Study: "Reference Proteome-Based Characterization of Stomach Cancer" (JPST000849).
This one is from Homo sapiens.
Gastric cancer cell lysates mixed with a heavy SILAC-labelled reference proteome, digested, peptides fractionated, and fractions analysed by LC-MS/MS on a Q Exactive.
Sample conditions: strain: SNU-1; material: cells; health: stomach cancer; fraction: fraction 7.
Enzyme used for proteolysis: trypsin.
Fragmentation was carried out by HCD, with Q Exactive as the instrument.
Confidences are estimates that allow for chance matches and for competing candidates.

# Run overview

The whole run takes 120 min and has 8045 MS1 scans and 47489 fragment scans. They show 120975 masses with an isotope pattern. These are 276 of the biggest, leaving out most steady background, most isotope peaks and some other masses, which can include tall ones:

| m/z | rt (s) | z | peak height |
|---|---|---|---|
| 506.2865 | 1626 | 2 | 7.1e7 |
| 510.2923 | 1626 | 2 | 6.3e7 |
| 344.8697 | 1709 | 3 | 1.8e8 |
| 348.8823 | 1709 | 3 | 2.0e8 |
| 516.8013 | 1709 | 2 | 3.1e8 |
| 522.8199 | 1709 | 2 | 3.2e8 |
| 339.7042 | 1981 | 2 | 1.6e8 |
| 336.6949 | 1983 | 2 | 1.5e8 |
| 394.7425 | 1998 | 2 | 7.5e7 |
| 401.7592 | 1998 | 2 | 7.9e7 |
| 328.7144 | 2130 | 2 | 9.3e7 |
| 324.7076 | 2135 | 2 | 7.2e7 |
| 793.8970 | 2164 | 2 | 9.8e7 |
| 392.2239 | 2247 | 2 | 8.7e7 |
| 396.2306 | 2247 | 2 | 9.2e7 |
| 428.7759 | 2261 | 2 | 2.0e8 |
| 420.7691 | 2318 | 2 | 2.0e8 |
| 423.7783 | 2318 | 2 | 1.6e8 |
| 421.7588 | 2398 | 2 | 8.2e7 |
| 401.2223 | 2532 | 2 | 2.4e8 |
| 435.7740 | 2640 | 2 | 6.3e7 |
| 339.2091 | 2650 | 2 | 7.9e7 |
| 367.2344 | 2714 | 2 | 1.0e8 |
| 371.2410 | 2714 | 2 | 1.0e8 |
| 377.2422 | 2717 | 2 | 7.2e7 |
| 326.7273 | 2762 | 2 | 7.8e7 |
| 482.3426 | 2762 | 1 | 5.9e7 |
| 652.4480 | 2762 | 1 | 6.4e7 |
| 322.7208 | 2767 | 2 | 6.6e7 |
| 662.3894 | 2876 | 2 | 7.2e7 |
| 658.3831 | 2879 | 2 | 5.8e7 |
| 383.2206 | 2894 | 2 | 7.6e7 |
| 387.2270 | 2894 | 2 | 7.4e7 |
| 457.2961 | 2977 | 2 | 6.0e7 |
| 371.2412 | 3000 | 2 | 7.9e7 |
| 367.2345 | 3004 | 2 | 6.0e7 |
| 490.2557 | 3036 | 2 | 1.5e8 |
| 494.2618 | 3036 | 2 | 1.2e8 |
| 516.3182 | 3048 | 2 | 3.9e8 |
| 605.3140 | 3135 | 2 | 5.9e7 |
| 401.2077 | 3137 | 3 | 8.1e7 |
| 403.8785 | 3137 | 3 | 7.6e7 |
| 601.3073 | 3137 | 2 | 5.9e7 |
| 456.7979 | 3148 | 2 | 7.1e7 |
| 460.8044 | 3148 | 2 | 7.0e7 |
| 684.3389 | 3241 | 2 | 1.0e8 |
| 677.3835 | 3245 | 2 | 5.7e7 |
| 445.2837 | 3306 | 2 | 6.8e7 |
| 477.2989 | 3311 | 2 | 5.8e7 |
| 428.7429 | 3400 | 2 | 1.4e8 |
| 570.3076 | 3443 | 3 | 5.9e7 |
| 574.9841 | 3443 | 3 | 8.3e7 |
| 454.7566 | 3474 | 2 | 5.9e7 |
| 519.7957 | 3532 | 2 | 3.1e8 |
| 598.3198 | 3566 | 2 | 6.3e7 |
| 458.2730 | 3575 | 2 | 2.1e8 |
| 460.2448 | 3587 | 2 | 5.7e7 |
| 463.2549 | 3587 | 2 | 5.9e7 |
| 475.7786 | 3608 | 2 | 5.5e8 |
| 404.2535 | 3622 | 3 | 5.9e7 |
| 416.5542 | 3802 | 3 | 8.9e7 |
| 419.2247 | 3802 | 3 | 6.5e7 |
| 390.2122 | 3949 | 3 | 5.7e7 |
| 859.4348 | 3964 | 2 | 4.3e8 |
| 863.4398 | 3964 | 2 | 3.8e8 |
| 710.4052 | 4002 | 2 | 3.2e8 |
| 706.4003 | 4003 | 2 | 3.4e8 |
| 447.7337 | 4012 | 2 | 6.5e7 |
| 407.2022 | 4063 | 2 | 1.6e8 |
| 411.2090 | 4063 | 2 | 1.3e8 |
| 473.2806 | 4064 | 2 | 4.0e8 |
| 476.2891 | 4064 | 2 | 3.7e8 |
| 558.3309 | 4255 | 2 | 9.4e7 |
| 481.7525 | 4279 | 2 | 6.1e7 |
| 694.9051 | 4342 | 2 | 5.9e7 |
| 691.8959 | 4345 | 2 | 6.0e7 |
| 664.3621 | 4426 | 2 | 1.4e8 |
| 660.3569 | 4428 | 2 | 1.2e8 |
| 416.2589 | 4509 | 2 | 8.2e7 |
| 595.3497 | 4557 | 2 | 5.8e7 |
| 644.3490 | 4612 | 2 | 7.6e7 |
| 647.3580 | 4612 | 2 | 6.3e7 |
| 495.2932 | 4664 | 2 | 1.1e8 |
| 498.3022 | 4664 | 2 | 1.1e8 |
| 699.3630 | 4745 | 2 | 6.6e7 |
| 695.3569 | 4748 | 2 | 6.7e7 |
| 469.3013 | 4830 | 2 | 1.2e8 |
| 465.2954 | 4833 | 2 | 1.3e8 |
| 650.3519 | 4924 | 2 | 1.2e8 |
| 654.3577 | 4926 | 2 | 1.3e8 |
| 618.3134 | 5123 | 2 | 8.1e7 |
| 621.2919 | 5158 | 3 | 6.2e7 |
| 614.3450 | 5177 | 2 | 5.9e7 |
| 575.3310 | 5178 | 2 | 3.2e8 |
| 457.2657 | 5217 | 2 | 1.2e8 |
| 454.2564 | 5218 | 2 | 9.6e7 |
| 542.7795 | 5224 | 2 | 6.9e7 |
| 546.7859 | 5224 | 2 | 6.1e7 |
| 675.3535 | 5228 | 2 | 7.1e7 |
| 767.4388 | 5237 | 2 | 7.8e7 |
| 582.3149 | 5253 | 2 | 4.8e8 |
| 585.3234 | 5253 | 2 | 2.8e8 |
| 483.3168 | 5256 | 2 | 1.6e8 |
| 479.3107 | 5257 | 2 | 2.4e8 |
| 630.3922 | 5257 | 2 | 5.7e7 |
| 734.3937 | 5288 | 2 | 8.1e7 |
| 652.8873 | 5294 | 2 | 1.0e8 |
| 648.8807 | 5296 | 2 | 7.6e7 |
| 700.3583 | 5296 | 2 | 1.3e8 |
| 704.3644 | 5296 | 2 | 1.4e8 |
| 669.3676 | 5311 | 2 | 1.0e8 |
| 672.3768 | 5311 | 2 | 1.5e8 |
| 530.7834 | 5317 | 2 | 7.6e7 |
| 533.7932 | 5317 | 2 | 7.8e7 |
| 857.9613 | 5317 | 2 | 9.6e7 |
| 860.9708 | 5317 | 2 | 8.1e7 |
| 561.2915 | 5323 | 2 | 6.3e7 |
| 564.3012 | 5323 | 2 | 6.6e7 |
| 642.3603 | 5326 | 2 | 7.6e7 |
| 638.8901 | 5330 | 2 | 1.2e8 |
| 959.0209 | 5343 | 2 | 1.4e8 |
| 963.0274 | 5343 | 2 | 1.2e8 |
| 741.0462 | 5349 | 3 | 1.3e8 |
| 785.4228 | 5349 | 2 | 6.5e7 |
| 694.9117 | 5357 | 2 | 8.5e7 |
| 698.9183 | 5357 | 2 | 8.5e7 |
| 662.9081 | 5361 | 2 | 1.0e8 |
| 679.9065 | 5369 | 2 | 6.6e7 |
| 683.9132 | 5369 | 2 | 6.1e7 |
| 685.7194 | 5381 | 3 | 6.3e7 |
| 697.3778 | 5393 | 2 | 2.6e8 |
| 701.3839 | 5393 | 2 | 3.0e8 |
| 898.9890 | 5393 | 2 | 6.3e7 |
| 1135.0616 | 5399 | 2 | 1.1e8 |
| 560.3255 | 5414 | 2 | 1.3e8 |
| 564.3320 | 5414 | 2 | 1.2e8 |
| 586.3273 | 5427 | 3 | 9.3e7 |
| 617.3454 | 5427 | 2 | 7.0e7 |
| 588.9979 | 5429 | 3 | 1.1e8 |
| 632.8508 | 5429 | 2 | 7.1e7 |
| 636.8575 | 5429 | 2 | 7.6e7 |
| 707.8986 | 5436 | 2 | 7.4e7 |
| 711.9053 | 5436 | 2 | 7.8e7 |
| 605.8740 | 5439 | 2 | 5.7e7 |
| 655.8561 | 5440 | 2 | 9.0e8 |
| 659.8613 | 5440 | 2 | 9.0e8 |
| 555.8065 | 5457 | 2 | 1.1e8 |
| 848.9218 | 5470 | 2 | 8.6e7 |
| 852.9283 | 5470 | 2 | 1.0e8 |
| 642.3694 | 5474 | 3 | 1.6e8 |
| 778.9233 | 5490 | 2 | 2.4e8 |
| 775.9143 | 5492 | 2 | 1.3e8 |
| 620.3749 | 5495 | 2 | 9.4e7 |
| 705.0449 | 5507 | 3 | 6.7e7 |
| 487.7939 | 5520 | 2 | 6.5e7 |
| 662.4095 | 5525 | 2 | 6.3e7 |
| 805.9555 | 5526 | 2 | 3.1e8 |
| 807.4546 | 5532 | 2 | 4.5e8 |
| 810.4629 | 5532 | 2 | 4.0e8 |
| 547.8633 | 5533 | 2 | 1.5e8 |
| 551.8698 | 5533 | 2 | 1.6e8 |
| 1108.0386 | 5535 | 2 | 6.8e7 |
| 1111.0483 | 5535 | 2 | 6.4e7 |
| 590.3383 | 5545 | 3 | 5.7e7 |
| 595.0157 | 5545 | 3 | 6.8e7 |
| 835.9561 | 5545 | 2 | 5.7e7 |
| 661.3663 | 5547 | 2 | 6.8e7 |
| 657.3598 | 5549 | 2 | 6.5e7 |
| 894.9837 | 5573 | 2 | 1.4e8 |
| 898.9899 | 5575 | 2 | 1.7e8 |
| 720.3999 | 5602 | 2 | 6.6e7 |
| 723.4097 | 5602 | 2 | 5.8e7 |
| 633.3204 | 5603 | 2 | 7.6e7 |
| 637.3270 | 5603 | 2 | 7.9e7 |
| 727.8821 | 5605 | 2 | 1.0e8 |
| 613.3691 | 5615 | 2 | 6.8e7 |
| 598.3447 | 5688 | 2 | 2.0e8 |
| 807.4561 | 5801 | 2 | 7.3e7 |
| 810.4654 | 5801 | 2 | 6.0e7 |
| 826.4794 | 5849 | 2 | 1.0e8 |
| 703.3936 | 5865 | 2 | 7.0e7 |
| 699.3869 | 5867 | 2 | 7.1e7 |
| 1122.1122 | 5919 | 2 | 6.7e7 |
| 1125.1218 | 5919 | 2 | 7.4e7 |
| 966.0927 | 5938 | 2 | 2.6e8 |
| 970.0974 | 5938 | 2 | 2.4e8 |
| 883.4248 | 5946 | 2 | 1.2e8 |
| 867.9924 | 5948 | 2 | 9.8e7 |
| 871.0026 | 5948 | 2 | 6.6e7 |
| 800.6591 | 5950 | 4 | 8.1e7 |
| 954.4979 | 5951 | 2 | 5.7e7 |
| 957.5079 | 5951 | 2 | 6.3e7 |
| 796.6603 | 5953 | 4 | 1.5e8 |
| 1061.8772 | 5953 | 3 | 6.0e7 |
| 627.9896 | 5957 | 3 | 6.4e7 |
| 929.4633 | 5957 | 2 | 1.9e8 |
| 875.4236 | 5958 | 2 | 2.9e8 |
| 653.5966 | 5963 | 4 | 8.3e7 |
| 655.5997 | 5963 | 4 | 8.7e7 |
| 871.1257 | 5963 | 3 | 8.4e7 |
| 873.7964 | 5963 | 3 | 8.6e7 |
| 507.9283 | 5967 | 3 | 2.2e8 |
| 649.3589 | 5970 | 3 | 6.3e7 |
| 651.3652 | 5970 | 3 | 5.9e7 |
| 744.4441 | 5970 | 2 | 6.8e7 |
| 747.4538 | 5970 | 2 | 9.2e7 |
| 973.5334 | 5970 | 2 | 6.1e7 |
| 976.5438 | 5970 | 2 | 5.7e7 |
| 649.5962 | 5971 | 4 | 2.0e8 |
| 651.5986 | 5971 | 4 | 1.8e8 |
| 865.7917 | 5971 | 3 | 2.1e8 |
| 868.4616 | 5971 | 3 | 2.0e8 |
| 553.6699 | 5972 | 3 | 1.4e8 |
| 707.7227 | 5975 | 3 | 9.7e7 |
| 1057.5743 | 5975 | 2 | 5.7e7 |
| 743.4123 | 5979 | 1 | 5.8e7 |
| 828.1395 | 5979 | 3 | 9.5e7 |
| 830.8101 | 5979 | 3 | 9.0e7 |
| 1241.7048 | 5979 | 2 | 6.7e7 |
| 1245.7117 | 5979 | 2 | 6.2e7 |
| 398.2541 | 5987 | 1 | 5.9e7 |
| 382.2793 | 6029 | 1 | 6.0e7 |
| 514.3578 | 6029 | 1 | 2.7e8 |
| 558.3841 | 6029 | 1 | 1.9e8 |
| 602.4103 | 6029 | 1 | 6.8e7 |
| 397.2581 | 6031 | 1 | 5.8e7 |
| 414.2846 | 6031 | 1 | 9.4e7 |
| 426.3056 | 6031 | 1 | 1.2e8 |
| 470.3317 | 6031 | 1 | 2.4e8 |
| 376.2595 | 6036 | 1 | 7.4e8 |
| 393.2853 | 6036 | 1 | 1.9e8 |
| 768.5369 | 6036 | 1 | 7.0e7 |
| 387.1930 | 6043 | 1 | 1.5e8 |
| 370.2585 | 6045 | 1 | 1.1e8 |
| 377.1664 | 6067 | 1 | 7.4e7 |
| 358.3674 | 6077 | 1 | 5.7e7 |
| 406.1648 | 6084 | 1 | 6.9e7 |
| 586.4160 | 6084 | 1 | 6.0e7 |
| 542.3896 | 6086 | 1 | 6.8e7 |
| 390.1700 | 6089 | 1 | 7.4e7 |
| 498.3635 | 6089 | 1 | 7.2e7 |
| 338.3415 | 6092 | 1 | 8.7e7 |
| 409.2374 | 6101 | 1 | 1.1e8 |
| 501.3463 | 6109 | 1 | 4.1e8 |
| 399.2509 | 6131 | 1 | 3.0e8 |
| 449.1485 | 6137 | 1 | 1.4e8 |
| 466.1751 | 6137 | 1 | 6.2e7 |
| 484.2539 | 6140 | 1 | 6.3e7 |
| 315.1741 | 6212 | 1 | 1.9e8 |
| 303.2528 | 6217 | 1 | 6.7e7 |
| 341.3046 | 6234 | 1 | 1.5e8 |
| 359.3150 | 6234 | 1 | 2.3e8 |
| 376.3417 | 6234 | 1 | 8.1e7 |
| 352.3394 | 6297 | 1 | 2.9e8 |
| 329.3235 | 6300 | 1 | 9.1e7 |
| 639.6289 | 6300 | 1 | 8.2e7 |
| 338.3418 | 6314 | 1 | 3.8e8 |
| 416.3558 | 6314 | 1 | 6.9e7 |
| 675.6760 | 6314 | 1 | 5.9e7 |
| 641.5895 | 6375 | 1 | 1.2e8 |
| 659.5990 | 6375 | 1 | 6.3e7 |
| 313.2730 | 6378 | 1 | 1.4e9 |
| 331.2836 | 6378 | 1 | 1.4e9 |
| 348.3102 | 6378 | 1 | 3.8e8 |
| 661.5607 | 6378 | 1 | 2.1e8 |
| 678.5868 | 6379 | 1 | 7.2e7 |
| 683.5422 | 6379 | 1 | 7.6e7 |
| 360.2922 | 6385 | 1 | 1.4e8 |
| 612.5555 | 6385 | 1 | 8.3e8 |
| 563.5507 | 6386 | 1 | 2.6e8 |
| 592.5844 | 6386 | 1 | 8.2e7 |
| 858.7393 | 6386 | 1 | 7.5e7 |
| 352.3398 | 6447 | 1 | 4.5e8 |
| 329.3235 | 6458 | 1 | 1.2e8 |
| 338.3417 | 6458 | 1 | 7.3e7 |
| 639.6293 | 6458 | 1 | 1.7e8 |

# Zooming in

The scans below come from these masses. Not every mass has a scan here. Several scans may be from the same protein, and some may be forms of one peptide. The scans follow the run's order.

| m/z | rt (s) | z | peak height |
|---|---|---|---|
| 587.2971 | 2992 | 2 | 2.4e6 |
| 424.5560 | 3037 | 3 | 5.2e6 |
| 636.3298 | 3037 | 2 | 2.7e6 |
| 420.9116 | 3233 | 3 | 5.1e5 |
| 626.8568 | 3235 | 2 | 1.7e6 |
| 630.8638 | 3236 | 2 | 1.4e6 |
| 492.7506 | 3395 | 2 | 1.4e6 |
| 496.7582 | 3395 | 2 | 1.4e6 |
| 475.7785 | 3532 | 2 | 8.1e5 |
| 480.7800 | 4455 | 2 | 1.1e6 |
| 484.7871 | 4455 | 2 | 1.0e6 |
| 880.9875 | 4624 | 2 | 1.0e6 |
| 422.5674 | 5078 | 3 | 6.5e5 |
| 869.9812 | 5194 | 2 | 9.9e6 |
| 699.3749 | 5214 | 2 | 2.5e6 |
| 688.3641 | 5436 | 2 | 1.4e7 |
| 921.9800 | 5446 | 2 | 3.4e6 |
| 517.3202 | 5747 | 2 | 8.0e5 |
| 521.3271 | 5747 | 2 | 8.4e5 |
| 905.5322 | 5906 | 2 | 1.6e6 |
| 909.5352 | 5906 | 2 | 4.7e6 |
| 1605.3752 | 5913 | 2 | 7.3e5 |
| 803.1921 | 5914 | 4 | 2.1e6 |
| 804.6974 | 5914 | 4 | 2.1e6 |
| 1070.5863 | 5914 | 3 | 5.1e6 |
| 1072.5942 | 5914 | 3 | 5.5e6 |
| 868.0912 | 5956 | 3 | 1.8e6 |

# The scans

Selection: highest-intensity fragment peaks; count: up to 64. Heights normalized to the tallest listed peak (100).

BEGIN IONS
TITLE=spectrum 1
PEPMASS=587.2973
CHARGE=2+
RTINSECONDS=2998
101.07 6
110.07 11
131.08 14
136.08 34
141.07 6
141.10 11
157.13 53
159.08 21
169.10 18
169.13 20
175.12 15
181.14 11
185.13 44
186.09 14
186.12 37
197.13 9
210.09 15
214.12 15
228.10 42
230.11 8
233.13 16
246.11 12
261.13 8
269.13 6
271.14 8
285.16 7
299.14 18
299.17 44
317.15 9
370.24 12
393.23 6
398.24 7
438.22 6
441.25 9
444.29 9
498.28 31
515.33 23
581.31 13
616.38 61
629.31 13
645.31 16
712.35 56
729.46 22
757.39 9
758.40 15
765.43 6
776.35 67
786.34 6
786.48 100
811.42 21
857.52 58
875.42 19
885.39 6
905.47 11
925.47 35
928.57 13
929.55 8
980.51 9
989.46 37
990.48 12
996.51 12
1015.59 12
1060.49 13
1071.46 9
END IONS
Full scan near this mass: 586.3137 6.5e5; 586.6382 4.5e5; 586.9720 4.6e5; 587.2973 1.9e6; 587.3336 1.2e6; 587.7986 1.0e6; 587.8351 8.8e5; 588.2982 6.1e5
Peaks accounted for:
imm(Y)	136.08
a2	157.13
y1	181.14
b2	185.13
internal ANV	285.16
b3	299.17
a4	370.24
b4	398.24
y7(2+)	438.22
y3	441.25
y4	498.28
y5-CH4SO	581.31
y5	645.31
y6-CH4SO	712.35
y6	776.35
y7-CH4SO	811.42
y7	875.42
y8-CH4SO	925.47
y8	989.46
y9-CH4SO	996.51
Shortlist:
#1 LANVMM[Oxidation]GPYR[Label:13C(6)] | 0.55
#2 LANVM[Oxidation]MGPYR[Label:13C(6)] | 0.45
These differ only in where the modification sits.

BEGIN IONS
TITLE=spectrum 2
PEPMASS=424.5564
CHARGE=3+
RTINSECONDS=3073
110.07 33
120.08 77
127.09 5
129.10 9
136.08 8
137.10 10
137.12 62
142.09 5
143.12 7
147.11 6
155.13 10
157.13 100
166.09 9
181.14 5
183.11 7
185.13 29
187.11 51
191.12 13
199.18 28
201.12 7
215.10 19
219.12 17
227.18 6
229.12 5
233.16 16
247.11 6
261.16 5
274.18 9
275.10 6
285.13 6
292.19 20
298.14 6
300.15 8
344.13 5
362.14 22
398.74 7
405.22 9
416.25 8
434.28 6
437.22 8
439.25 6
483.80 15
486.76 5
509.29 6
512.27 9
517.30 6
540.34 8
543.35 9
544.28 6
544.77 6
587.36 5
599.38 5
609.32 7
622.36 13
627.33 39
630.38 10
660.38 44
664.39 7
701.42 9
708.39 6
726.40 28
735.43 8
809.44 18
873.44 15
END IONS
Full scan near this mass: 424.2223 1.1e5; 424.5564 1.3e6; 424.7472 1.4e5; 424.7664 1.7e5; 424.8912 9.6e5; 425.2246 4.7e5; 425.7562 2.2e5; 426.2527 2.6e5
Peaks accounted for:
imm(H)	110.07
imm(F)	120.08
y1-H2O	137.12
y1	155.13
a2	157.13
b2	185.13
internal VS	187.11
internal LD-CO	201.12
internal DV	215.10
internal VM[Oxidation]-CO	219.12
internal LD	229.12
internal VM[Oxidation]	247.11
y2-H2O	274.18
internal FH	285.13
y2	292.19
b3	300.15
internal DVM[Oxidation]	362.14
y7-CH4SO(2+)	405.22
y7(2+)	437.22
y3	439.25
y8(2+)	486.76
y9-CH4SO(2+)	512.27
y9(2+)	544.28
y5-H2O	609.32
y5	627.33
y6-H2O	708.39
y6	726.40
y7-CH4SO	809.44
y7	873.44
Shortlist:
#1 ALDVM[Oxidation]VSTFHK[Label:13C(6)15N(2)] | 0.99

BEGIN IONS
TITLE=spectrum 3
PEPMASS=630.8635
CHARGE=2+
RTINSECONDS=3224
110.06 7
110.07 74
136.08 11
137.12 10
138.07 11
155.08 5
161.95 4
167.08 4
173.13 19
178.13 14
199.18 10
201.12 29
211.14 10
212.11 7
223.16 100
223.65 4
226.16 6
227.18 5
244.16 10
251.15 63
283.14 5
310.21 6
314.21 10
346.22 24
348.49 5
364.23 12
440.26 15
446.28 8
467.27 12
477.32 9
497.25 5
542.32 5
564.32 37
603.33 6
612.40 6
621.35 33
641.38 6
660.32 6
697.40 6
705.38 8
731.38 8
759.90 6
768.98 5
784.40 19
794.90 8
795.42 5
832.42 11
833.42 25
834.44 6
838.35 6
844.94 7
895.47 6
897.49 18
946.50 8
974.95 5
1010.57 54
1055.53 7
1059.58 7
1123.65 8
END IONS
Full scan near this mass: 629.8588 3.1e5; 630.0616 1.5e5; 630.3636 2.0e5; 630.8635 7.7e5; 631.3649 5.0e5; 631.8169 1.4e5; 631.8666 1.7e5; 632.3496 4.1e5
Peaks accounted for:
imm(H)	110.07
imm(Y)	136.08
y1-H2O	137.12
internal GP	155.08
internal LL-CO	199.18
a2	223.16
internal LL	227.18
b2	251.15
b3-H2O	346.22
b3	364.23
y5	467.27
b4	477.32
y6	564.32
y7-H2O	603.33
y7	621.35
b6	697.40
y8	784.40
y9	897.49
y10	1010.57
y11	1123.65
Shortlist:
#1 HLLLYGPPGTGK[Label:13C(6)15N(2)] | 0.90
#2 HILLYGPPGTGK[Label:13C(6)15N(2)] | 0.05
Mass alone cannot separate the I and L versions.

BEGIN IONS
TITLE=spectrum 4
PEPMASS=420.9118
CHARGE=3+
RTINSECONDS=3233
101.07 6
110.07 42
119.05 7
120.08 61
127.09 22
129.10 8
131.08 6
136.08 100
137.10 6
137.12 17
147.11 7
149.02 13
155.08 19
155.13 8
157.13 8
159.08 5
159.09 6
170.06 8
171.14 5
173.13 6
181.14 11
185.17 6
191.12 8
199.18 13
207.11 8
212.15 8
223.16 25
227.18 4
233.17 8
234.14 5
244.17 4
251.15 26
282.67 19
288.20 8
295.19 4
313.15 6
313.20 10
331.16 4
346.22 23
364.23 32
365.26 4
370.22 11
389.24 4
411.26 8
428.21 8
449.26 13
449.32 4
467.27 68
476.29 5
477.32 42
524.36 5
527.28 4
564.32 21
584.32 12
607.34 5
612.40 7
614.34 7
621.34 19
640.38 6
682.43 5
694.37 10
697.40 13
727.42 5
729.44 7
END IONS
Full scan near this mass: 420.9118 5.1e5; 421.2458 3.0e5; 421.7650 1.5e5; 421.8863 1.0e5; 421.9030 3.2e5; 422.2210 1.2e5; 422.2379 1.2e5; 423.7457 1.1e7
Same neutral mass as scan 3, in a different charge state and at about the same time. The peaks in common include that scan's b2, b3, b4, b6, y5, y6 and y7.
Peaks accounted for:
imm(H)	110.07
internal GP-CO	127.09
internal GT-CO	131.08
imm(Y)	136.08
y1-H2O	137.12
internal GP	155.08
y1	155.13
internal GT	159.08
internal LL-CO	199.18
y2	212.15
a2	223.16
internal LL	227.18
y5(2+)	234.14
b2	251.15
y6(2+)	282.67
y3-H2O	295.19
internal PGTG	313.15
y3	313.20
b3-H2O	346.22
b3	364.23
y4	370.22
y5-H2O	449.26
a4	449.32
y5	467.27
b4	477.32
y6	564.32
y7	621.34
b5	640.38
b6	697.40
Shortlist:
#1 HLLLYGPPGTGK[Label:13C(6)15N(2)] | 0.90
#2 HILLYGPPGTGK[Label:13C(6)15N(2)] | 0.05
Mass alone cannot separate the I and L versions.

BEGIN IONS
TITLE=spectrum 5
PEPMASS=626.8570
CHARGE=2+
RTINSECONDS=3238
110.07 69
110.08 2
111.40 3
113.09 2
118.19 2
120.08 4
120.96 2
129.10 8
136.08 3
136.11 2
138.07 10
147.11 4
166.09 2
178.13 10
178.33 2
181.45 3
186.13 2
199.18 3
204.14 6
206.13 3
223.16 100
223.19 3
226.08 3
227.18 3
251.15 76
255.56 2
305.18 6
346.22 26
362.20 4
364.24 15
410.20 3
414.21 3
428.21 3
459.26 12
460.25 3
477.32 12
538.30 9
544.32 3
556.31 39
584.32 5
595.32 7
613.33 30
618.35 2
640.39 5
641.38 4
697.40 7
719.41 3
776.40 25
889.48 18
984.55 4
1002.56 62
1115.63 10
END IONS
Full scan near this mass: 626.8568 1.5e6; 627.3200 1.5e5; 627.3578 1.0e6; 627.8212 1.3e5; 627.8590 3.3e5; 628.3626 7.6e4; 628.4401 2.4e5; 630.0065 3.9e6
Against scan 3, the neutral mass is about 8.01 Da lighter. Shared peaks include scan 3's b2, b3, b4 and b6. Shifted by that mass: that scan's y5 to 459.26, y6 to 556.31, y7 to 613.33, y8 to 776.40, y9 to 889.48.
Peaks accounted for:
imm(H)	110.07
y1-H2O	129.10
imm(Y)	136.08
y1	147.11
y2-H2O	186.13
internal LL-CO	199.18
y2	204.14
a2	223.16
internal LL	227.18
b2	251.15
y3	305.18
b3-H2O	346.22
y4	362.20
b3	364.24
internal PPGTG	410.20
y5	459.26
b4	477.32
y6-H2O	538.30
y6	556.31
y7-H2O	595.32
y7	613.33
precursor-NH3(2+)	618.35
b5	640.39
b6	697.40
y8	776.40
y9	889.48
y10-H2O	984.55
y10	1002.56
y11	1115.63
Shortlist:
#1 HLLLYGPPGTGK | 0.70
#2 HILLYGPPGTGK | 0.30
Mass alone cannot separate the I and L versions.

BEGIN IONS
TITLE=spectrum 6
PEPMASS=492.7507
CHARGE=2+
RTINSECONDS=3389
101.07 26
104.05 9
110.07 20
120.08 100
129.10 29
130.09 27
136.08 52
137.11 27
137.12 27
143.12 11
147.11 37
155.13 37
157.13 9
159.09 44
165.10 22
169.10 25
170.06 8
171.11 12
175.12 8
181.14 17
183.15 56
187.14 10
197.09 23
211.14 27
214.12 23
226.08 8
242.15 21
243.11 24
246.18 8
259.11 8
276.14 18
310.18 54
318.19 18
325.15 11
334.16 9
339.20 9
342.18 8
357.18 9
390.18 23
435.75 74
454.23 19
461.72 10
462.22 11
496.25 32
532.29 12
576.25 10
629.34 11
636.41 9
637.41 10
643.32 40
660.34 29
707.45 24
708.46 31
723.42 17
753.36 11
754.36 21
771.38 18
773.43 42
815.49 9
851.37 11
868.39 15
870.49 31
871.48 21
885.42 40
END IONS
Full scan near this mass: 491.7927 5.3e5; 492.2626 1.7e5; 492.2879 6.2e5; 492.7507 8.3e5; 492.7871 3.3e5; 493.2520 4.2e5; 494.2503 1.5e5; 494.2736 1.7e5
Peaks accounted for:
imm(Q)	101.07
imm(F)	120.08
y1-H2O	129.10
y1-NH3	130.09
imm(Y)	136.08
y1	147.11
imm(W)	159.09
b2-NH3	197.09
b2	214.12
y2	310.18
b3-NH3	325.15
b3	342.18
internal NQF	390.18
y3	496.25
internal NQFW	576.25
y4	643.32
y5-NH3	754.36
y5	771.38
y6-NH3	868.39
y6	885.42
Shortlist:
#1 VNQFWYK | 0.99

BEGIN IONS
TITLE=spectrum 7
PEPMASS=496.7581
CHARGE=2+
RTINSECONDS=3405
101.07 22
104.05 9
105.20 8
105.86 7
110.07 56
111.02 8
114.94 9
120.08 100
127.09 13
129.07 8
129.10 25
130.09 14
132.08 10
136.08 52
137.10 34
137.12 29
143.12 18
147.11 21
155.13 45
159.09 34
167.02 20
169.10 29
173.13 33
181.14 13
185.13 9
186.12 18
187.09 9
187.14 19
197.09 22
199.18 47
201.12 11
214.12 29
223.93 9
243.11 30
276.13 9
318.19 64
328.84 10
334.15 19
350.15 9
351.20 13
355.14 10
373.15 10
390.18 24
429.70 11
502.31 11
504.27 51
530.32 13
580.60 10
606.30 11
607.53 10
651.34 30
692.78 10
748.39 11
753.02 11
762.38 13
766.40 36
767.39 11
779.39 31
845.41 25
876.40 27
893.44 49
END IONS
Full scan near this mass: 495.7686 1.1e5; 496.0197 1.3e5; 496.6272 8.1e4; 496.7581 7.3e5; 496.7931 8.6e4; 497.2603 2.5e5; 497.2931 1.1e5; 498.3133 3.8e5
Compared with scan 6, the neutral mass is about 8.01 Da heavier. Recurring here: scan 6's b2. Shifted by that mass: that scan's y1 to 155.13, y2 to 318.19, y3 to 504.27, y4 to 651.34, y5 to 779.39.
Peaks accounted for:
imm(Q)	101.07
imm(F)	120.08
imm(Y)	136.08
y1-H2O	137.12
y1	155.13
imm(W)	159.09
a2	186.12
b2-NH3	197.09
b2	214.12
internal NQ	243.11
internal QF	276.13
y2	318.19
internal FW	334.15
internal NQF	390.18
y3	504.27
y4	651.34
y5-NH3	762.38
y5	779.39
y6-NH3	876.40
y6	893.44
Shortlist:
#1 VNQFWYK[Label:13C(6)15N(2)] | 0.99

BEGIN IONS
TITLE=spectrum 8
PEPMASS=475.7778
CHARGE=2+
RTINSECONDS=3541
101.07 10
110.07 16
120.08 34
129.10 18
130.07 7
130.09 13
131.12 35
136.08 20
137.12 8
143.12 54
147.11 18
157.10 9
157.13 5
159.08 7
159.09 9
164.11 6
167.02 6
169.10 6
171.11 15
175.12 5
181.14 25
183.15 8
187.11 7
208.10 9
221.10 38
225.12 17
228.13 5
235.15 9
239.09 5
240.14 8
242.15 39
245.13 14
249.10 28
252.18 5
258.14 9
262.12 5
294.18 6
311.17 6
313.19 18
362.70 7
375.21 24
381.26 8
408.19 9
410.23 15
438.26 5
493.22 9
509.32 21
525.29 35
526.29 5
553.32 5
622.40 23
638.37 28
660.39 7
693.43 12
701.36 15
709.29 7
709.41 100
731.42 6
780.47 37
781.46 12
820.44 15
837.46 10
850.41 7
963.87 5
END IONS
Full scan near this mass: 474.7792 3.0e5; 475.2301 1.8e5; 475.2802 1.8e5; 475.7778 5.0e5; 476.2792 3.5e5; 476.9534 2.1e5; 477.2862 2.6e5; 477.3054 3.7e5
Peaks accounted for:
imm(Q)	101.07
imm(W)	159.09
y1-NH3	164.11
y1	181.14
b2-NH3	225.12
y2-NH3	235.15
b2	242.15
y2	252.18
b3	313.19
y7-H2O(2+)	410.23
y3	438.26
y4	525.29
y5	638.37
y6	709.41
y7-NH3	820.44
Shortlist:
#1 LQAISWAR[Label:13C(6)] | 0.99

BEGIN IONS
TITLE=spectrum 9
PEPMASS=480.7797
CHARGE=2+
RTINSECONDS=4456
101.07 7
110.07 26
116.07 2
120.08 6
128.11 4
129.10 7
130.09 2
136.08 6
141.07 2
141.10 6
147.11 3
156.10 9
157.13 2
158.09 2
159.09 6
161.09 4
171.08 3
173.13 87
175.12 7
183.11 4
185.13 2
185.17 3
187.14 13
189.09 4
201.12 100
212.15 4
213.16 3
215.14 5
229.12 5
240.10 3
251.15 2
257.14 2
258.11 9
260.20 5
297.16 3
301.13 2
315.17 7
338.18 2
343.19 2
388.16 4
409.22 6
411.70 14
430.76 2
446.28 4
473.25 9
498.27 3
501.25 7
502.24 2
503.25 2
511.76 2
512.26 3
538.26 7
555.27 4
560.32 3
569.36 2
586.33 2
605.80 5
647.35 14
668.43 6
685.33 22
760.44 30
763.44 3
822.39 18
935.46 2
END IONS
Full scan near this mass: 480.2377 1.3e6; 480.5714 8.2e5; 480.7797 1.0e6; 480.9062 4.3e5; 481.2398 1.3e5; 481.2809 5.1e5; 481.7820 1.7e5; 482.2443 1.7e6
Peaks accounted for:
y1-H2O	129.10
y1-NH3	130.09
y1	147.11
imm(W)	159.09
a2	173.13
b2-H2O	183.11
internal VI-CO	185.17
b2	201.12
internal VI	213.16
y2	260.20
internal ISN-H2O	297.16
internal NW	301.13
internal ISN	315.17
internal SNW	388.16
y3	446.28
internal ISNW	501.25
y4	560.32
y5	647.35
y6	760.44
Shortlist:
#1 TVISNWIK | 0.99
Likely also present: DITSSIHFEAYR [z=3] - y1 175.12, b2 229.12, y2 338.18, y3 409.22, y4 538.26, y5 685.33, y6 822.39

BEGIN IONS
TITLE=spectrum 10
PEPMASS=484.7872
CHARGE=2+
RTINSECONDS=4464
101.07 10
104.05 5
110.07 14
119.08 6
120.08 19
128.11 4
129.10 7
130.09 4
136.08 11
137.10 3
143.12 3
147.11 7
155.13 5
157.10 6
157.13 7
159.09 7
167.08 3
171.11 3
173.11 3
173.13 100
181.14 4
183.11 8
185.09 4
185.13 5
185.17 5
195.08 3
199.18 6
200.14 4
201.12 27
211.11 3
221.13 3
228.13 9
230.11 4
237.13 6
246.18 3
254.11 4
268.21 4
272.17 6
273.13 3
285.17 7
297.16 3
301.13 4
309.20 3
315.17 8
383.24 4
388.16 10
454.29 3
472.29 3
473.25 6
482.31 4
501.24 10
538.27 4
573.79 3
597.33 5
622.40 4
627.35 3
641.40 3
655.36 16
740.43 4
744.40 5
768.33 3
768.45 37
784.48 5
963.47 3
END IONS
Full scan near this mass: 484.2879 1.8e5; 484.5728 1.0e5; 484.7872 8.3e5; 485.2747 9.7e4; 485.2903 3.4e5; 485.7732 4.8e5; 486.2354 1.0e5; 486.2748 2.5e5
Against scan 9, the neutral mass is about 8.01 Da heavier. The peaks in common include scan 9's b2. Shifted by that mass: scan 9's y1 to 155.13, y2 to 268.21, y3 to 454.29, y5 to 655.36, y6 to 768.45.
Peaks accounted for:
y1	155.13
imm(W)	159.09
a2	173.13
b2-H2O	183.11
b2	201.12
y2	268.21
internal NW-CO	273.13
internal ISN-H2O	297.16
internal NW	301.13
internal ISN	315.17
internal SNW	388.16
y3	454.29
internal ISNW	501.24
y5	655.36
y6	768.45
Shortlist:
#1 TVISNWIK[Label:13C(6)15N(2)] | 0.98

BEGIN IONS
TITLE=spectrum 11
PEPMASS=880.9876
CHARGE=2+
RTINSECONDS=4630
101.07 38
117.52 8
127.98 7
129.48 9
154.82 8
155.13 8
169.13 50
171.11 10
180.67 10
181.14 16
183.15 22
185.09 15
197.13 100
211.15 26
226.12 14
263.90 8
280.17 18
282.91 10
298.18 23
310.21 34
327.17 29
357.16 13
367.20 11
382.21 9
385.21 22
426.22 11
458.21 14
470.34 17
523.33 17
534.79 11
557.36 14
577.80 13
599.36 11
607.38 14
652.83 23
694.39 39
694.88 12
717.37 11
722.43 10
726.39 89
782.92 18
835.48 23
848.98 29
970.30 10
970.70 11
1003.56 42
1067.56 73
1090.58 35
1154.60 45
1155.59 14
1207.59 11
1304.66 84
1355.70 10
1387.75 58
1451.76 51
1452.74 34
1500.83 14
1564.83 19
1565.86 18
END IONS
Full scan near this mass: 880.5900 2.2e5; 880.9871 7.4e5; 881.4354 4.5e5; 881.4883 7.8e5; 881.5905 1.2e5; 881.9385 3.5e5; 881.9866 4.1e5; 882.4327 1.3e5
Peaks accounted for:
imm(Q)	101.07
a2	169.13
y1	181.14
internal PL-CO	183.15
internal PS	185.09
b2	197.13
internal PL	211.15
internal LPS-H2O	280.17
internal LPS	298.18
b3	310.21
internal PSLS	385.21
y8-H2O(2+)	426.22
y5	523.33
y11(2+)	577.80
b6	607.38
y14-CH4SO(2+)	694.39
y14-H2O(2+)	717.37
y7	722.43
y14(2+)	726.39
y15(2+)	782.92
precursor-CH4SO(2+)	848.98
y10	1067.56
y11	1154.60
y14	1451.76
y15	1564.83
Shortlist:
#1 VPLPSLSPTM[Oxidation]QAGTIAR[Label:13C(6)] | 0.85
#2 none of these | 0.15

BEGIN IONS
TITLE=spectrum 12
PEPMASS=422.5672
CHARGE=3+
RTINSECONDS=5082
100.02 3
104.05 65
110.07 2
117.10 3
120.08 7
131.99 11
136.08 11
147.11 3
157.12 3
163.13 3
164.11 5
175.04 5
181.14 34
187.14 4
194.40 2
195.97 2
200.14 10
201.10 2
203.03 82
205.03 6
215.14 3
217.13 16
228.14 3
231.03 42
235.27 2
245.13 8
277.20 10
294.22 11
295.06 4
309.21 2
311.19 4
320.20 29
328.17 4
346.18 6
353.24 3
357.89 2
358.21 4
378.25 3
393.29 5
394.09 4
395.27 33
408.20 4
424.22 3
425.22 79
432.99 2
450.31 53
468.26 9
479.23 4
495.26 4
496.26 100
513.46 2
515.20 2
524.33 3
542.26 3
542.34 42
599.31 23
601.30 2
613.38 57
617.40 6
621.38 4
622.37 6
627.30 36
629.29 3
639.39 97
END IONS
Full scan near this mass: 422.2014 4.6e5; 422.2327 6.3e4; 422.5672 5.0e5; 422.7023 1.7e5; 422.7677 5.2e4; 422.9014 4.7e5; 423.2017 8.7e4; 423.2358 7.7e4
Peaks accounted for:
imm(M)	104.05
imm(F)	120.08
y1-H2O	163.13
y1-NH3	164.11
y1	181.14
internal TL-CO	187.14
internal TL	215.14
internal PF-CO	217.13
internal PF	245.13
y2-NH3	277.20
y2	294.22
y5-H2O(2+)	311.19
y5(2+)	320.20
internal PFT-H2O	328.17
internal PFT	346.18
y3-NH3	378.25
y3	395.27
b3-NH3	408.20
b3	425.22
a4	468.26
b4-NH3	479.23
b4	496.26
y4-H2O	524.33
y4	542.34
a5	599.31
y5-H2O	621.38
y5-NH3	622.37
b5	627.30
y5	639.39
Shortlist:
#1 R[Label:13C(6)]FDAMPFTLR[Label:13C(6)] | 0.99

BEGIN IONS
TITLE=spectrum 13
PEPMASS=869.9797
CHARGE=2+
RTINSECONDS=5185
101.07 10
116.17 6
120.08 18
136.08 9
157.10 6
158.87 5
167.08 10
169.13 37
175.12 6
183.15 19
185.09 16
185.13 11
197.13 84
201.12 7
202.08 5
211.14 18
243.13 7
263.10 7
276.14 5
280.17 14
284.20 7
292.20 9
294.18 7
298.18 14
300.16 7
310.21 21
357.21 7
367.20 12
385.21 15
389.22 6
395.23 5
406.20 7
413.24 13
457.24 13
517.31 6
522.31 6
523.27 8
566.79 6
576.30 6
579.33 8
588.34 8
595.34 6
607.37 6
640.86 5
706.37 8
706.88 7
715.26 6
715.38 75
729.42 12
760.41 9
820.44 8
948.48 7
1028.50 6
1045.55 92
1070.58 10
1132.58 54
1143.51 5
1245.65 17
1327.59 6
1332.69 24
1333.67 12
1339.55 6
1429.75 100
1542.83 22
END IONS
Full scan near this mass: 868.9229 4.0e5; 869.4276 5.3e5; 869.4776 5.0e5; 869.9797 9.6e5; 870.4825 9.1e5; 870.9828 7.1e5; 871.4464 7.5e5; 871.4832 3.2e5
Compared with scan 11, the neutral mass is about 22.02 Da lighter. Recurring here: that scan's b2, b3 and b6. Shifted by that mass, divided by the ion's charge: that scan's y10 to 1045.55, y11 to 1132.58, y11(2+) to 566.79, y14 to 1429.75, y14(2+) to 715.38.
Peaks accounted for:
imm(Q)	101.07
internal PS-CO	157.10
internal PS-H2O	167.08
a2	169.13
y1	175.12
internal PL-CO	183.15
internal PS	185.09
internal IA	185.13
b2	197.13
internal SL	201.12
internal PL	211.14
internal LPS-H2O	280.17
b3-H2O	292.20
internal LPS	298.18
b3	310.21
internal PSLS	385.21
internal PLPS	395.23
y5	517.31
y10(2+)	523.27
y11(2+)	566.79
y6	588.34
internal PLPSLS	595.34
b6	607.37
y14-H2O(2+)	706.37
y14(2+)	715.38
y16(2+)	820.44
y9	948.48
y10-NH3	1028.50
y10	1045.55
y11	1132.58
y12	1245.65
y13	1332.69
y14	1429.75
y15	1542.83
Shortlist:
#1 VPLPSLSPTMQAGTIAR | 0.99

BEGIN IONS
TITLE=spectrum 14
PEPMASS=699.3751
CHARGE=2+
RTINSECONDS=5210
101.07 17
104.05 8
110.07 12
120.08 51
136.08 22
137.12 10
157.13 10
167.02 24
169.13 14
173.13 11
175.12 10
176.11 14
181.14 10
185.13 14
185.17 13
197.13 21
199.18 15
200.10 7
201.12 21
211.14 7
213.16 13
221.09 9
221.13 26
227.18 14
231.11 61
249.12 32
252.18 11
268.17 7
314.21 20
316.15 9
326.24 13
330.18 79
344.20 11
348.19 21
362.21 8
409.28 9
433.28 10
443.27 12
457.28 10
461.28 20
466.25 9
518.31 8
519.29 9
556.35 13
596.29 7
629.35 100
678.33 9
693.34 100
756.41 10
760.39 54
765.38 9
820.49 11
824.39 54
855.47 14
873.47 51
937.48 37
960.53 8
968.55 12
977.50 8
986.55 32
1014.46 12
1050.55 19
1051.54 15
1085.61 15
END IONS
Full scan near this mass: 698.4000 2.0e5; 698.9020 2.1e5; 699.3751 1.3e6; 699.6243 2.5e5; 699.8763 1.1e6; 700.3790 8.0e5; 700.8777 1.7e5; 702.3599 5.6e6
Peaks accounted for:
imm(M)	104.05
imm(F)	120.08
internal TV-CO	173.13
y1	181.14
internal VL-CO	185.17
internal LL-CO	199.18
internal TV	201.12
internal VL	213.16
a2	221.13
internal LL	227.18
b2-H2O	231.11
b2	249.12
internal TVL	314.21
internal VLL	326.24
b3-H2O	330.18
b3	348.19
a4	433.28
b4-H2O	443.27
b4	461.28
b5-H2O	556.35
y5	596.29
y6-CH4SO	629.35
y6	693.34
y7-CH4SO	760.39
y7	824.39
y8-CH4SO	873.47
y8	937.48
y9-CH4SO	986.55
y9	1050.55
Shortlist:
#1 FTVLLMPNGPM[Oxidation]R[Label:13C(6)] | 0.98

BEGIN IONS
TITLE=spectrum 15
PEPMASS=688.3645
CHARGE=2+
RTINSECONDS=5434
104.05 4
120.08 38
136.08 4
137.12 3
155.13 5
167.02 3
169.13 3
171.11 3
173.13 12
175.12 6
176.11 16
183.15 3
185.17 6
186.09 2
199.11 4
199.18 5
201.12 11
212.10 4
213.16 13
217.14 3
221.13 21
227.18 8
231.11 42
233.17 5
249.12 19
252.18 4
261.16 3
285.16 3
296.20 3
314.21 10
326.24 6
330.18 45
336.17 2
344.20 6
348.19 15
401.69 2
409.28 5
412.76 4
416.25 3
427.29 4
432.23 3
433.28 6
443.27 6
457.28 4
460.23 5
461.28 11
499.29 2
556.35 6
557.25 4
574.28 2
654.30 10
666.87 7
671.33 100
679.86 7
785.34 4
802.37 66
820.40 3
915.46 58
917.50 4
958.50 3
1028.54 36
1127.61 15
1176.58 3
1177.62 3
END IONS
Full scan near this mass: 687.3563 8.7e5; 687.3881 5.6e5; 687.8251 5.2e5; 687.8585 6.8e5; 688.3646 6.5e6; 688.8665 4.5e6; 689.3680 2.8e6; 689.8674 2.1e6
Against scan 14, the neutral mass is about 22.02 Da lighter. Shared peaks include scan 14's b2, b3 and b4. Moved by the same mass: that scan's y6 to 671.33, y7 to 802.37, y8 to 915.46, y9 to 1028.54.
Peaks accounted for:
imm(M)	104.05
imm(F)	120.08
internal TV-CO	173.13
y1	175.12
internal VL-CO	185.17
internal LL-CO	199.18
internal TV	201.12
internal PN	212.10
internal VL	213.16
a2	221.13
internal LL	227.18
b2-H2O	231.11
b2	249.12
internal TVL-H2O	296.20
internal TVL	314.21
internal VLL	326.24
b3-H2O	330.18
y6(2+)	336.17
b3	348.19
y7(2+)	401.69
internal TVLL	427.29
a4	433.28
b4-H2O	443.27
internal VLLM	457.28
b4	461.28
b5-H2O	556.35
y5-NH3	557.25
y6-NH3	654.30
y6	671.33
y7-NH3	785.34
y7	802.37
y8	915.46
y9	1028.54
y10	1127.61
Shortlist:
#1 FTVLLMPNGPMR | 0.99

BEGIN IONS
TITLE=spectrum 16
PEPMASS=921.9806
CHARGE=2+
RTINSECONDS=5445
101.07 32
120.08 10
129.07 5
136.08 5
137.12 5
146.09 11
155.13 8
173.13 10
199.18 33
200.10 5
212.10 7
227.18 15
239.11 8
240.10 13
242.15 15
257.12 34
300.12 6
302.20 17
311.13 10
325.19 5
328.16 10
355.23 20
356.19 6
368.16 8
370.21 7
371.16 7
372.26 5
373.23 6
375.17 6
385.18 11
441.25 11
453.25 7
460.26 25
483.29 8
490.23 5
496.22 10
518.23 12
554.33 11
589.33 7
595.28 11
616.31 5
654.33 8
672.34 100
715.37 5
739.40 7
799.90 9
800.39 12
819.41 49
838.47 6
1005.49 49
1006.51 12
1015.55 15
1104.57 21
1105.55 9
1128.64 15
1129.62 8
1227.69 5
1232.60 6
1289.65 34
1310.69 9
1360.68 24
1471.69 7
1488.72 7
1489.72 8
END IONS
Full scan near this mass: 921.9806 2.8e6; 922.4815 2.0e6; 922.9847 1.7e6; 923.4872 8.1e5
Peaks accounted for:
imm(Q)	101.07
imm(F)	120.08
internal AG	129.07
y1-H2O	137.12
y1	155.13
a2	199.18
internal QA	200.10
b2	227.18
internal IQ	242.15
internal QQ	257.12
internal PDS	300.12
y2	302.20
internal QQA	328.16
b3	355.23
internal AGQV	356.19
internal IQQ	370.21
internal PDSA	371.16
y3	373.23
internal QQAG	385.18
internal IQQA	441.25
y4	460.26
b4	483.29
internal PDSAF	518.23
b5	554.33
y6-H2O	654.33
y6	672.34
b7	739.40
y14-H2O(2+)	799.90
y14-NH3(2+)	800.39
y7	819.41
b8	838.47
y8	1005.49
y9	1104.57
y11	1289.65
y12	1360.68
y13	1488.72
y13 13C	1489.72
Shortlist:
#1 IIQQAGQVWFPDSAFK[Label:13C(6)15N(2)] | 0.90

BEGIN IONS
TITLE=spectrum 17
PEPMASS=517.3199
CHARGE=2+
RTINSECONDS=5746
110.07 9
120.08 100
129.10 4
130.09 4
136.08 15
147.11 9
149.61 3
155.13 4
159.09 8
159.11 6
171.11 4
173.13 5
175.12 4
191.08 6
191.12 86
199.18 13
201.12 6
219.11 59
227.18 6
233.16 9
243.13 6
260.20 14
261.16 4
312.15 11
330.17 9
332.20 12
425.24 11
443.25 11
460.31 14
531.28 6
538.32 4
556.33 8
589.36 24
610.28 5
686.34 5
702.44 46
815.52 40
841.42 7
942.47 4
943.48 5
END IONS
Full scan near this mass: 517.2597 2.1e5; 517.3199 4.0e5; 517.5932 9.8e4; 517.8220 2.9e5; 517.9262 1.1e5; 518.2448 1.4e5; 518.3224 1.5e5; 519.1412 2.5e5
Peaks accounted for:
imm(F)	120.08
y1-H2O	129.10
y1-NH3	130.09
y1	147.11
internal SL-CO	173.13
a2	191.12
internal LL-CO	199.18
internal SL	201.12
b2	219.11
internal LL	227.18
internal FL-CO	233.16
internal LE	243.13
y2	260.20
internal FL	261.16
internal LES-H2O	312.15
internal LES	330.17
b3	332.20
internal LLES	443.25
y4	460.31
y5	589.36
y6	702.44
y7	815.52
Shortlist:
#1 AFLLESLLK | 0.99

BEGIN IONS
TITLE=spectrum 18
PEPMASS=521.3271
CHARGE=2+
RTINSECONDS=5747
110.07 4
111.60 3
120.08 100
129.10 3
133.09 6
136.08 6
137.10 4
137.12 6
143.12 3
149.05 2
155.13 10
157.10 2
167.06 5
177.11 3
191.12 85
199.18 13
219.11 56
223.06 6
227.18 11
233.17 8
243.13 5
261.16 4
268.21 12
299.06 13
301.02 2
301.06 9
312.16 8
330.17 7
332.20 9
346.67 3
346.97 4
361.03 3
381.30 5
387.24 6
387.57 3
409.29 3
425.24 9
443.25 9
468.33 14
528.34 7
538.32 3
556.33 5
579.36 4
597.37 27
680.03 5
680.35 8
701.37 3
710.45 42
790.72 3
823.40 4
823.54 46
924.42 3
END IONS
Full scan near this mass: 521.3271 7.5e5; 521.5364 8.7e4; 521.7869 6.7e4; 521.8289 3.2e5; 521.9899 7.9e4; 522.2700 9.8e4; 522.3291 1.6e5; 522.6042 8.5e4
Relative to scan 17, this peptide measures about 8.01 Da heavier. Shared peaks include scan 17's b2 and b3. Shifted by that mass: that scan's y1 to 155.13, y2 to 268.21, y4 to 468.33, y5 to 597.37, y6 to 710.45.
Peaks accounted for:
imm(F)	120.08
y1-H2O	137.12
y1	155.13
a2	191.12
internal LL-CO	199.18
b2	219.11
internal LL	227.18
internal FL-CO	233.17
internal LE	243.13
internal FL	261.16
y2	268.21
internal LES-H2O	312.16
internal LES	330.17
b3	332.20
y3	381.30
internal LLES	443.25
y4	468.33
y5-H2O	579.36
y5	597.37
y6	710.45
y7	823.54
Shortlist:
#1 AFLLESLLK[Label:13C(6)15N(2)] | 0.99

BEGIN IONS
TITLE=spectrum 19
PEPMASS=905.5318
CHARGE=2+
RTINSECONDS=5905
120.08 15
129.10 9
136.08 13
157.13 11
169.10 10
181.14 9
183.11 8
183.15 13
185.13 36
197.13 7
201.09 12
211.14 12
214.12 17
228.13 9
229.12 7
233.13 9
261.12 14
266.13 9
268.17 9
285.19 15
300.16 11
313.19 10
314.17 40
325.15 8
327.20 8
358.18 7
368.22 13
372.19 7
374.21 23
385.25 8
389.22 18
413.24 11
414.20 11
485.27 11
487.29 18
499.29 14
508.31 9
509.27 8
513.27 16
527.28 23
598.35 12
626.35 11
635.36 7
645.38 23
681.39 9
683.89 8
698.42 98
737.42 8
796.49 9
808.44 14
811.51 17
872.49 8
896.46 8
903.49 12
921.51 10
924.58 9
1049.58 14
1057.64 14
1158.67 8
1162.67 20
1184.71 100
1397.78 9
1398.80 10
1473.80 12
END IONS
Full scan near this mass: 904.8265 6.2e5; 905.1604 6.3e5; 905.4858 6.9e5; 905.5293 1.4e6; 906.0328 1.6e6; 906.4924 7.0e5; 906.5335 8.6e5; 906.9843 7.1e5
Peaks accounted for:
y1-H2O	129.10
imm(Y)	136.08
a2	157.13
internal LP-CO	183.15
b2	185.13
internal VP	197.13
internal AE	201.09
internal LP	211.14
internal VN	214.12
internal EV	229.12
internal PY-CO	233.13
internal PY	261.12
internal AEV	300.16
internal VGGV	313.19
b3	314.17
internal LVN	327.20
y3-NH3	372.19
internal PYL	374.21
a4	385.25
y3	389.22
b4	413.24
internal PYLL	487.29
a6	499.29
b6-H2O	509.27
b6	527.28
a7	598.35
b7	626.35
y6-NH3	681.39
y6	698.42
y7	811.51
y8	924.58
y10	1184.71
Shortlist:
#1 IAEVGGVPYLLPLVNQK | 0.99

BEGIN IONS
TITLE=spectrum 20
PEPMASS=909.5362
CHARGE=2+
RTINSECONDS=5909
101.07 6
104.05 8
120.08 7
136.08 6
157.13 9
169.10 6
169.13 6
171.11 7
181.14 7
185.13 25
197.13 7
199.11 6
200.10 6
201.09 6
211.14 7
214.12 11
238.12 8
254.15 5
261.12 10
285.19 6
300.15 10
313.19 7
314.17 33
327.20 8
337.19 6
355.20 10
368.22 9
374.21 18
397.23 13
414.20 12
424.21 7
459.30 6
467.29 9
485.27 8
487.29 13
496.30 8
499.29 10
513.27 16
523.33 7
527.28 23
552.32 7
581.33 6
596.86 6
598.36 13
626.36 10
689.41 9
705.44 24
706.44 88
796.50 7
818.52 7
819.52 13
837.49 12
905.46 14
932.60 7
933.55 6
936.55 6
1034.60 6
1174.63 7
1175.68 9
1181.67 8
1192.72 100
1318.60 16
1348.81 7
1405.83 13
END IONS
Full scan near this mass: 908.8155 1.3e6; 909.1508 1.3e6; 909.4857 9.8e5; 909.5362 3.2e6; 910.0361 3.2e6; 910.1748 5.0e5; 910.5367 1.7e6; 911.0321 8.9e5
Against scan 19, this peptide measures about 8.01 Da heavier. Recurring here: that scan's b2, b3, b6 and b7. Moved by the same mass: that scan's y3 to 397.23, y6 to 706.44, y7 to 819.52, y8 to 932.60, y10 to 1192.72.
Peaks accounted for:
imm(Q)	101.07
imm(Y)	136.08
a2	157.13
internal VP-CO	169.13
b2	185.13
internal VP	197.13
internal AE	201.09
internal LP	211.14
internal VN	214.12
internal GVP	254.15
internal PY	261.12
internal AEV	300.15
internal VGGV	313.19
b3	314.17
internal LVN	327.20
internal PYL	374.21
y3	397.23
internal PYLL	487.29
y4	496.30
a6	499.29
b6	527.28
internal PLVNQ	552.32
y10(2+)	596.86
a7	598.36
b7	626.36
y6-NH3	689.41
y6	706.44
y7	819.52
y8	932.60
y10-NH3	1175.68
y10	1192.72
y12	1348.81
y13	1405.83
Shortlist:
#1 IAEVGGVPYLLPLVNQK[Label:13C(6)15N(2)] | 0.99

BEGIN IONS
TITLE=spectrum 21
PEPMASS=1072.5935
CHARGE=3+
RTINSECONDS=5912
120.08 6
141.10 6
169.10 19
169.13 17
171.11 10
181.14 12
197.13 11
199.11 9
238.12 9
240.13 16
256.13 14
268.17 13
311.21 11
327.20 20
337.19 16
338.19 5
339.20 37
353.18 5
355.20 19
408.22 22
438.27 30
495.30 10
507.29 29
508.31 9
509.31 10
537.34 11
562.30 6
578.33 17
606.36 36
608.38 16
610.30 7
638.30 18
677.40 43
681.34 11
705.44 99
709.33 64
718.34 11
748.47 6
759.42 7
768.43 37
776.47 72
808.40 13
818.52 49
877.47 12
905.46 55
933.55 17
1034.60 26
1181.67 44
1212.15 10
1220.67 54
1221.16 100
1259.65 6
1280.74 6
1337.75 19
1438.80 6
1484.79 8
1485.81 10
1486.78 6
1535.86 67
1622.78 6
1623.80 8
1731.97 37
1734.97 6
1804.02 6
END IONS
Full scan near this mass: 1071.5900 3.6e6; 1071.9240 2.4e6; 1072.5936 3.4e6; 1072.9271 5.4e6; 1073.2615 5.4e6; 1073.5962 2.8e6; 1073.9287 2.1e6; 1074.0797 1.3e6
Peaks accounted for:
imm(F)	120.08
internal AP-CO	141.10
internal AP	169.10
internal VP-CO	169.13
b2	171.11
y1	181.14
internal VP	197.13
internal PT	199.11
internal PTG-H2O	238.12
internal APA	240.13
internal PTG	256.13
b3	268.17
a4	311.21
internal APAP	337.19
b4	339.20
internal PPTG	353.18
internal VPTG	355.20
internal PAPAA	408.22
internal PAAVV	438.27
y4	495.30
b6	507.29
b7	578.33
y5	608.38
b8	677.40
y6	705.44
a9	748.47
y14-H2O(2+)	759.42
y14(2+)	768.43
b9	776.47
y7	818.52
y8	933.55
y9	1034.60
y10	1181.67
y24-NH3(2+)	1212.15
y24(2+)	1220.67
y24(2+) 13C	1221.16
y11	1280.74
y12	1337.75
y13	1438.80
b17	1484.79
b17 13C	1485.81
y14	1535.86
y16	1731.97
Shortlist:
#1 VAPAPAAVVPPTGPGMAPVPTGVFTDIPISNIR[Label:13C(6)] | 0.99

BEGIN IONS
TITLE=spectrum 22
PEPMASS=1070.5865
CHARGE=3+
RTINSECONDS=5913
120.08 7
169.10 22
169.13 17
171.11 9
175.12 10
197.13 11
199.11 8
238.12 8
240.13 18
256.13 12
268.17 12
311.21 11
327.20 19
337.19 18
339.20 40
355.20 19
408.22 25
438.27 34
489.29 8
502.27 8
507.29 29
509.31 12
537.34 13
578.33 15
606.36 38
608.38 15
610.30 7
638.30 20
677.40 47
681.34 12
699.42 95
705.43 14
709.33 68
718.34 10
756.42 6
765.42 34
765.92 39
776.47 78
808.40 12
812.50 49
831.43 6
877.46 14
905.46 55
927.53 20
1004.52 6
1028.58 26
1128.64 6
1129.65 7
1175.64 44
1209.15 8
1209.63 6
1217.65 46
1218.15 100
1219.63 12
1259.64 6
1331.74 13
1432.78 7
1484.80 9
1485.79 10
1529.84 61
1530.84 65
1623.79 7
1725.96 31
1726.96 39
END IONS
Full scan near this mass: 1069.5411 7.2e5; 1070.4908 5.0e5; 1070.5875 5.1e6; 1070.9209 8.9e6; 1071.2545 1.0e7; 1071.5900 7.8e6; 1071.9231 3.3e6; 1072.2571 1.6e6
Relative to scan 21, the neutral mass is about 6.02 Da lighter. Recurring here: scan 21's b2, b3, b4, b6, b7, b8, b9 and b17. Shifted by that mass: that scan's y1 to 175.12, y6 to 699.42, y7 to 812.50, y8 to 927.53, y9 to 1028.58.
Peaks accounted for:
imm(F)	120.08
internal AP	169.10
internal VP-CO	169.13
b2	171.11
y1	175.12
internal VP	197.13
internal PT	199.11
internal PTG-H2O	238.12
internal APA	240.13
internal PTG	256.13
b3	268.17
a4	311.21
internal APAP	337.19
b4	339.20
internal VPTG	355.20
internal PAPAA	408.22
internal PAAVV	438.27
internal PTGVF	502.27
b6	507.29
b7	578.33
b8	677.40
y6	699.42
y14-H2O(2+)	756.42
y14(2+)	765.42
y14(2+) 13C	765.92
b9	776.47
y7	812.50
y8	927.53
y9	1028.58
b13	1128.64
b13 13C	1129.65
y10	1175.64
y24(2+)	1217.65
y24(2+) 13C	1218.15
y12	1331.74
y13	1432.78
b17	1484.80
b17 13C	1485.79
y14	1529.84
y14 13C	1530.84
y16	1725.96
y16 13C	1726.96
Shortlist:
#1 VAPAPAAVVPPTGPGMAPVPTGVFTDIPISNIR | 0.99

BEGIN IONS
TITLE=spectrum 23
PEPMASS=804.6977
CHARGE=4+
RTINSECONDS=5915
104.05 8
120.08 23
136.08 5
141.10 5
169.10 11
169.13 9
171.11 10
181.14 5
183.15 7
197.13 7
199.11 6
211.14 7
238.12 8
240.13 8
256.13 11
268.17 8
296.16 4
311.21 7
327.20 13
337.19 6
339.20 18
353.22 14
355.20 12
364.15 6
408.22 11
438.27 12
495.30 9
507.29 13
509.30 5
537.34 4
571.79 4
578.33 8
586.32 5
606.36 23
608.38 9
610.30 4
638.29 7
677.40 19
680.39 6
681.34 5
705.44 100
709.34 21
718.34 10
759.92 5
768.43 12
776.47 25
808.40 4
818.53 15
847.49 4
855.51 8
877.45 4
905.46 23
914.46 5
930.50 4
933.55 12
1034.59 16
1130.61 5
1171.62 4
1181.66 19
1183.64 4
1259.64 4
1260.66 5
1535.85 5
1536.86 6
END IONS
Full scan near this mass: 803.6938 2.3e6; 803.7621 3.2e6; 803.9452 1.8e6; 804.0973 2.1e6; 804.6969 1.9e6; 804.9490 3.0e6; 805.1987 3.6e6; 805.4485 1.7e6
Same neutral mass as scan 21, at another charge and at about the same time. The peaks in common include that scan's y5, y6, y7, y8, y9, y10, y14 and y14(2+).
Peaks accounted for:
imm(M)	104.05
imm(F)	120.08
internal AP-CO	141.10
internal AP	169.10
internal VP-CO	169.13
b2	171.11
y1	181.14
internal IP-CO	183.15
internal VP	197.13
internal PT	199.11
internal IP	211.14
internal PTG-H2O	238.12
internal APA	240.13
internal PTG	256.13
b3	268.17
internal PPT	296.16
a4	311.21
internal APAP	337.19
b4	339.20
y6(2+)	353.22
internal VPTG	355.20
internal FTD	364.15
internal PAPAA	408.22
internal PAAVV	438.27
y4	495.30
b6	507.29
b7	578.33
y5	608.38
b8	677.40
y6	705.44
y14-NH3(2+)	759.92
y14(2+)	768.43
b9	776.47
y7	818.53
b10-H2O	855.51
y8	933.55
y9	1034.59
y10	1181.66
y14	1535.85
y14 13C	1536.86
Shortlist:
#1 VAPAPAAVVPPTGPGMAPVPTGVFTDIPISNIR[Label:13C(6)] | 0.99

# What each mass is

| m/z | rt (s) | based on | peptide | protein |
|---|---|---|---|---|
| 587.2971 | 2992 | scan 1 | LANVMM[Oxidation]GPYR[Label:13C(6)] (site uncertain) | VCL |
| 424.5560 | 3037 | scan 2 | ALDVM[Oxidation]VSTFHK[Label:13C(6)15N(2)] | S100A4 |
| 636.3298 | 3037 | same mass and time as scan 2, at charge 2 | ALDVM[Oxidation]VSTFHK[Label:13C(6)15N(2)] | S100A4 |
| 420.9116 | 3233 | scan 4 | HLLLYGPPGTGK[Label:13C(6)15N(2)] | RFC5 (or a close relative) |
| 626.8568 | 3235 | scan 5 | HLLLYGPPGTGK (I or L uncertain) | RFC5 (or a close relative) |
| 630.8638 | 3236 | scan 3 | HLLLYGPPGTGK[Label:13C(6)15N(2)] | RFC5 (or a close relative) |
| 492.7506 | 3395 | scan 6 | VNQFWYK | CRNKL1 |
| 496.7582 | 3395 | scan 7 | VNQFWYK[Label:13C(6)15N(2)] | CRNKL1 |
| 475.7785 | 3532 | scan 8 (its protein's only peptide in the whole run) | LQAISWAR[Label:13C(6)] | CTPS2 (rests on one peptide) |
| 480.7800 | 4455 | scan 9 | TVISNWIK | CRNKL1 |
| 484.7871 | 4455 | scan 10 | TVISNWIK[Label:13C(6)15N(2)] | CRNKL1 |
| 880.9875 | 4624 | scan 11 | VPLPSLSPTM[Oxidation]QAGTIAR[Label:13C(6)] | DLAT |
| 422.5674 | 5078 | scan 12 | R[Label:13C(6)]FDAMPFTLR[Label:13C(6)] | PA2G4 |
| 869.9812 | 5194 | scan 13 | VPLPSLSPTMQAGTIAR | DLAT |
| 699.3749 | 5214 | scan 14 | FTVLLMPNGPM[Oxidation]R[Label:13C(6)] | PA2G4 |
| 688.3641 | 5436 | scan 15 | FTVLLMPNGPMR | PA2G4 |
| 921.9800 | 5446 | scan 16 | IIQQAGQVWFPDSAFK[Label:13C(6)15N(2)] | ACACA |
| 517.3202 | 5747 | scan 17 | AFLLESLLK | CHAMP1 |
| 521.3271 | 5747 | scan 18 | AFLLESLLK[Label:13C(6)15N(2)] | CHAMP1 |
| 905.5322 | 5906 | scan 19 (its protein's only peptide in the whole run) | IAEVGGVPYLLPLVNQK | C11orf54 (rests on one peptide) |
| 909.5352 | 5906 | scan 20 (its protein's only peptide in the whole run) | IAEVGGVPYLLPLVNQK[Label:13C(6)15N(2)] | C11orf54 (rests on one peptide) |
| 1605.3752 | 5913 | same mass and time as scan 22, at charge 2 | VAPAPAAVVPPTGPGMAPVPTGVFTDIPISNIR | DLAT |
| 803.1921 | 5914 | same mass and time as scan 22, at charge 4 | VAPAPAAVVPPTGPGMAPVPTGVFTDIPISNIR | DLAT |
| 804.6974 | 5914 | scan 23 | VAPAPAAVVPPTGPGMAPVPTGVFTDIPISNIR[Label:13C(6)] | DLAT |
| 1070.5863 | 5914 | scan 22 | VAPAPAAVVPPTGPGMAPVPTGVFTDIPISNIR | DLAT |
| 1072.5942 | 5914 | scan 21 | VAPAPAAVVPPTGPGMAPVPTGVFTDIPISNIR[Label:13C(6)] | DLAT |
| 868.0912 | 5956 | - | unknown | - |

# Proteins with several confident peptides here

- Scans 6, 7, 9 and 10: 2 peptides of Crooked neck-like protein 1 (CRNKL1, Q9BZJ0). These scans cover residues 240-247 and 309-315 of its 848 residues.
- Scans 11, 13, 21, 22 and 23: 2 peptides of Dihydrolipoyllysine-residue acetyltransferase component of pyruvate dehydrogenase complex, mitochondrial (DLAT, P10515). These scans cover residues 94-110 and 397-429 of its 647 residues.
- Scans 12, 14 and 15: 2 peptides of Proliferation-associated protein 2G4 (PA2G4, Q9UQ80). These scans cover residues 272-281 and 321-332 of its 394 residues.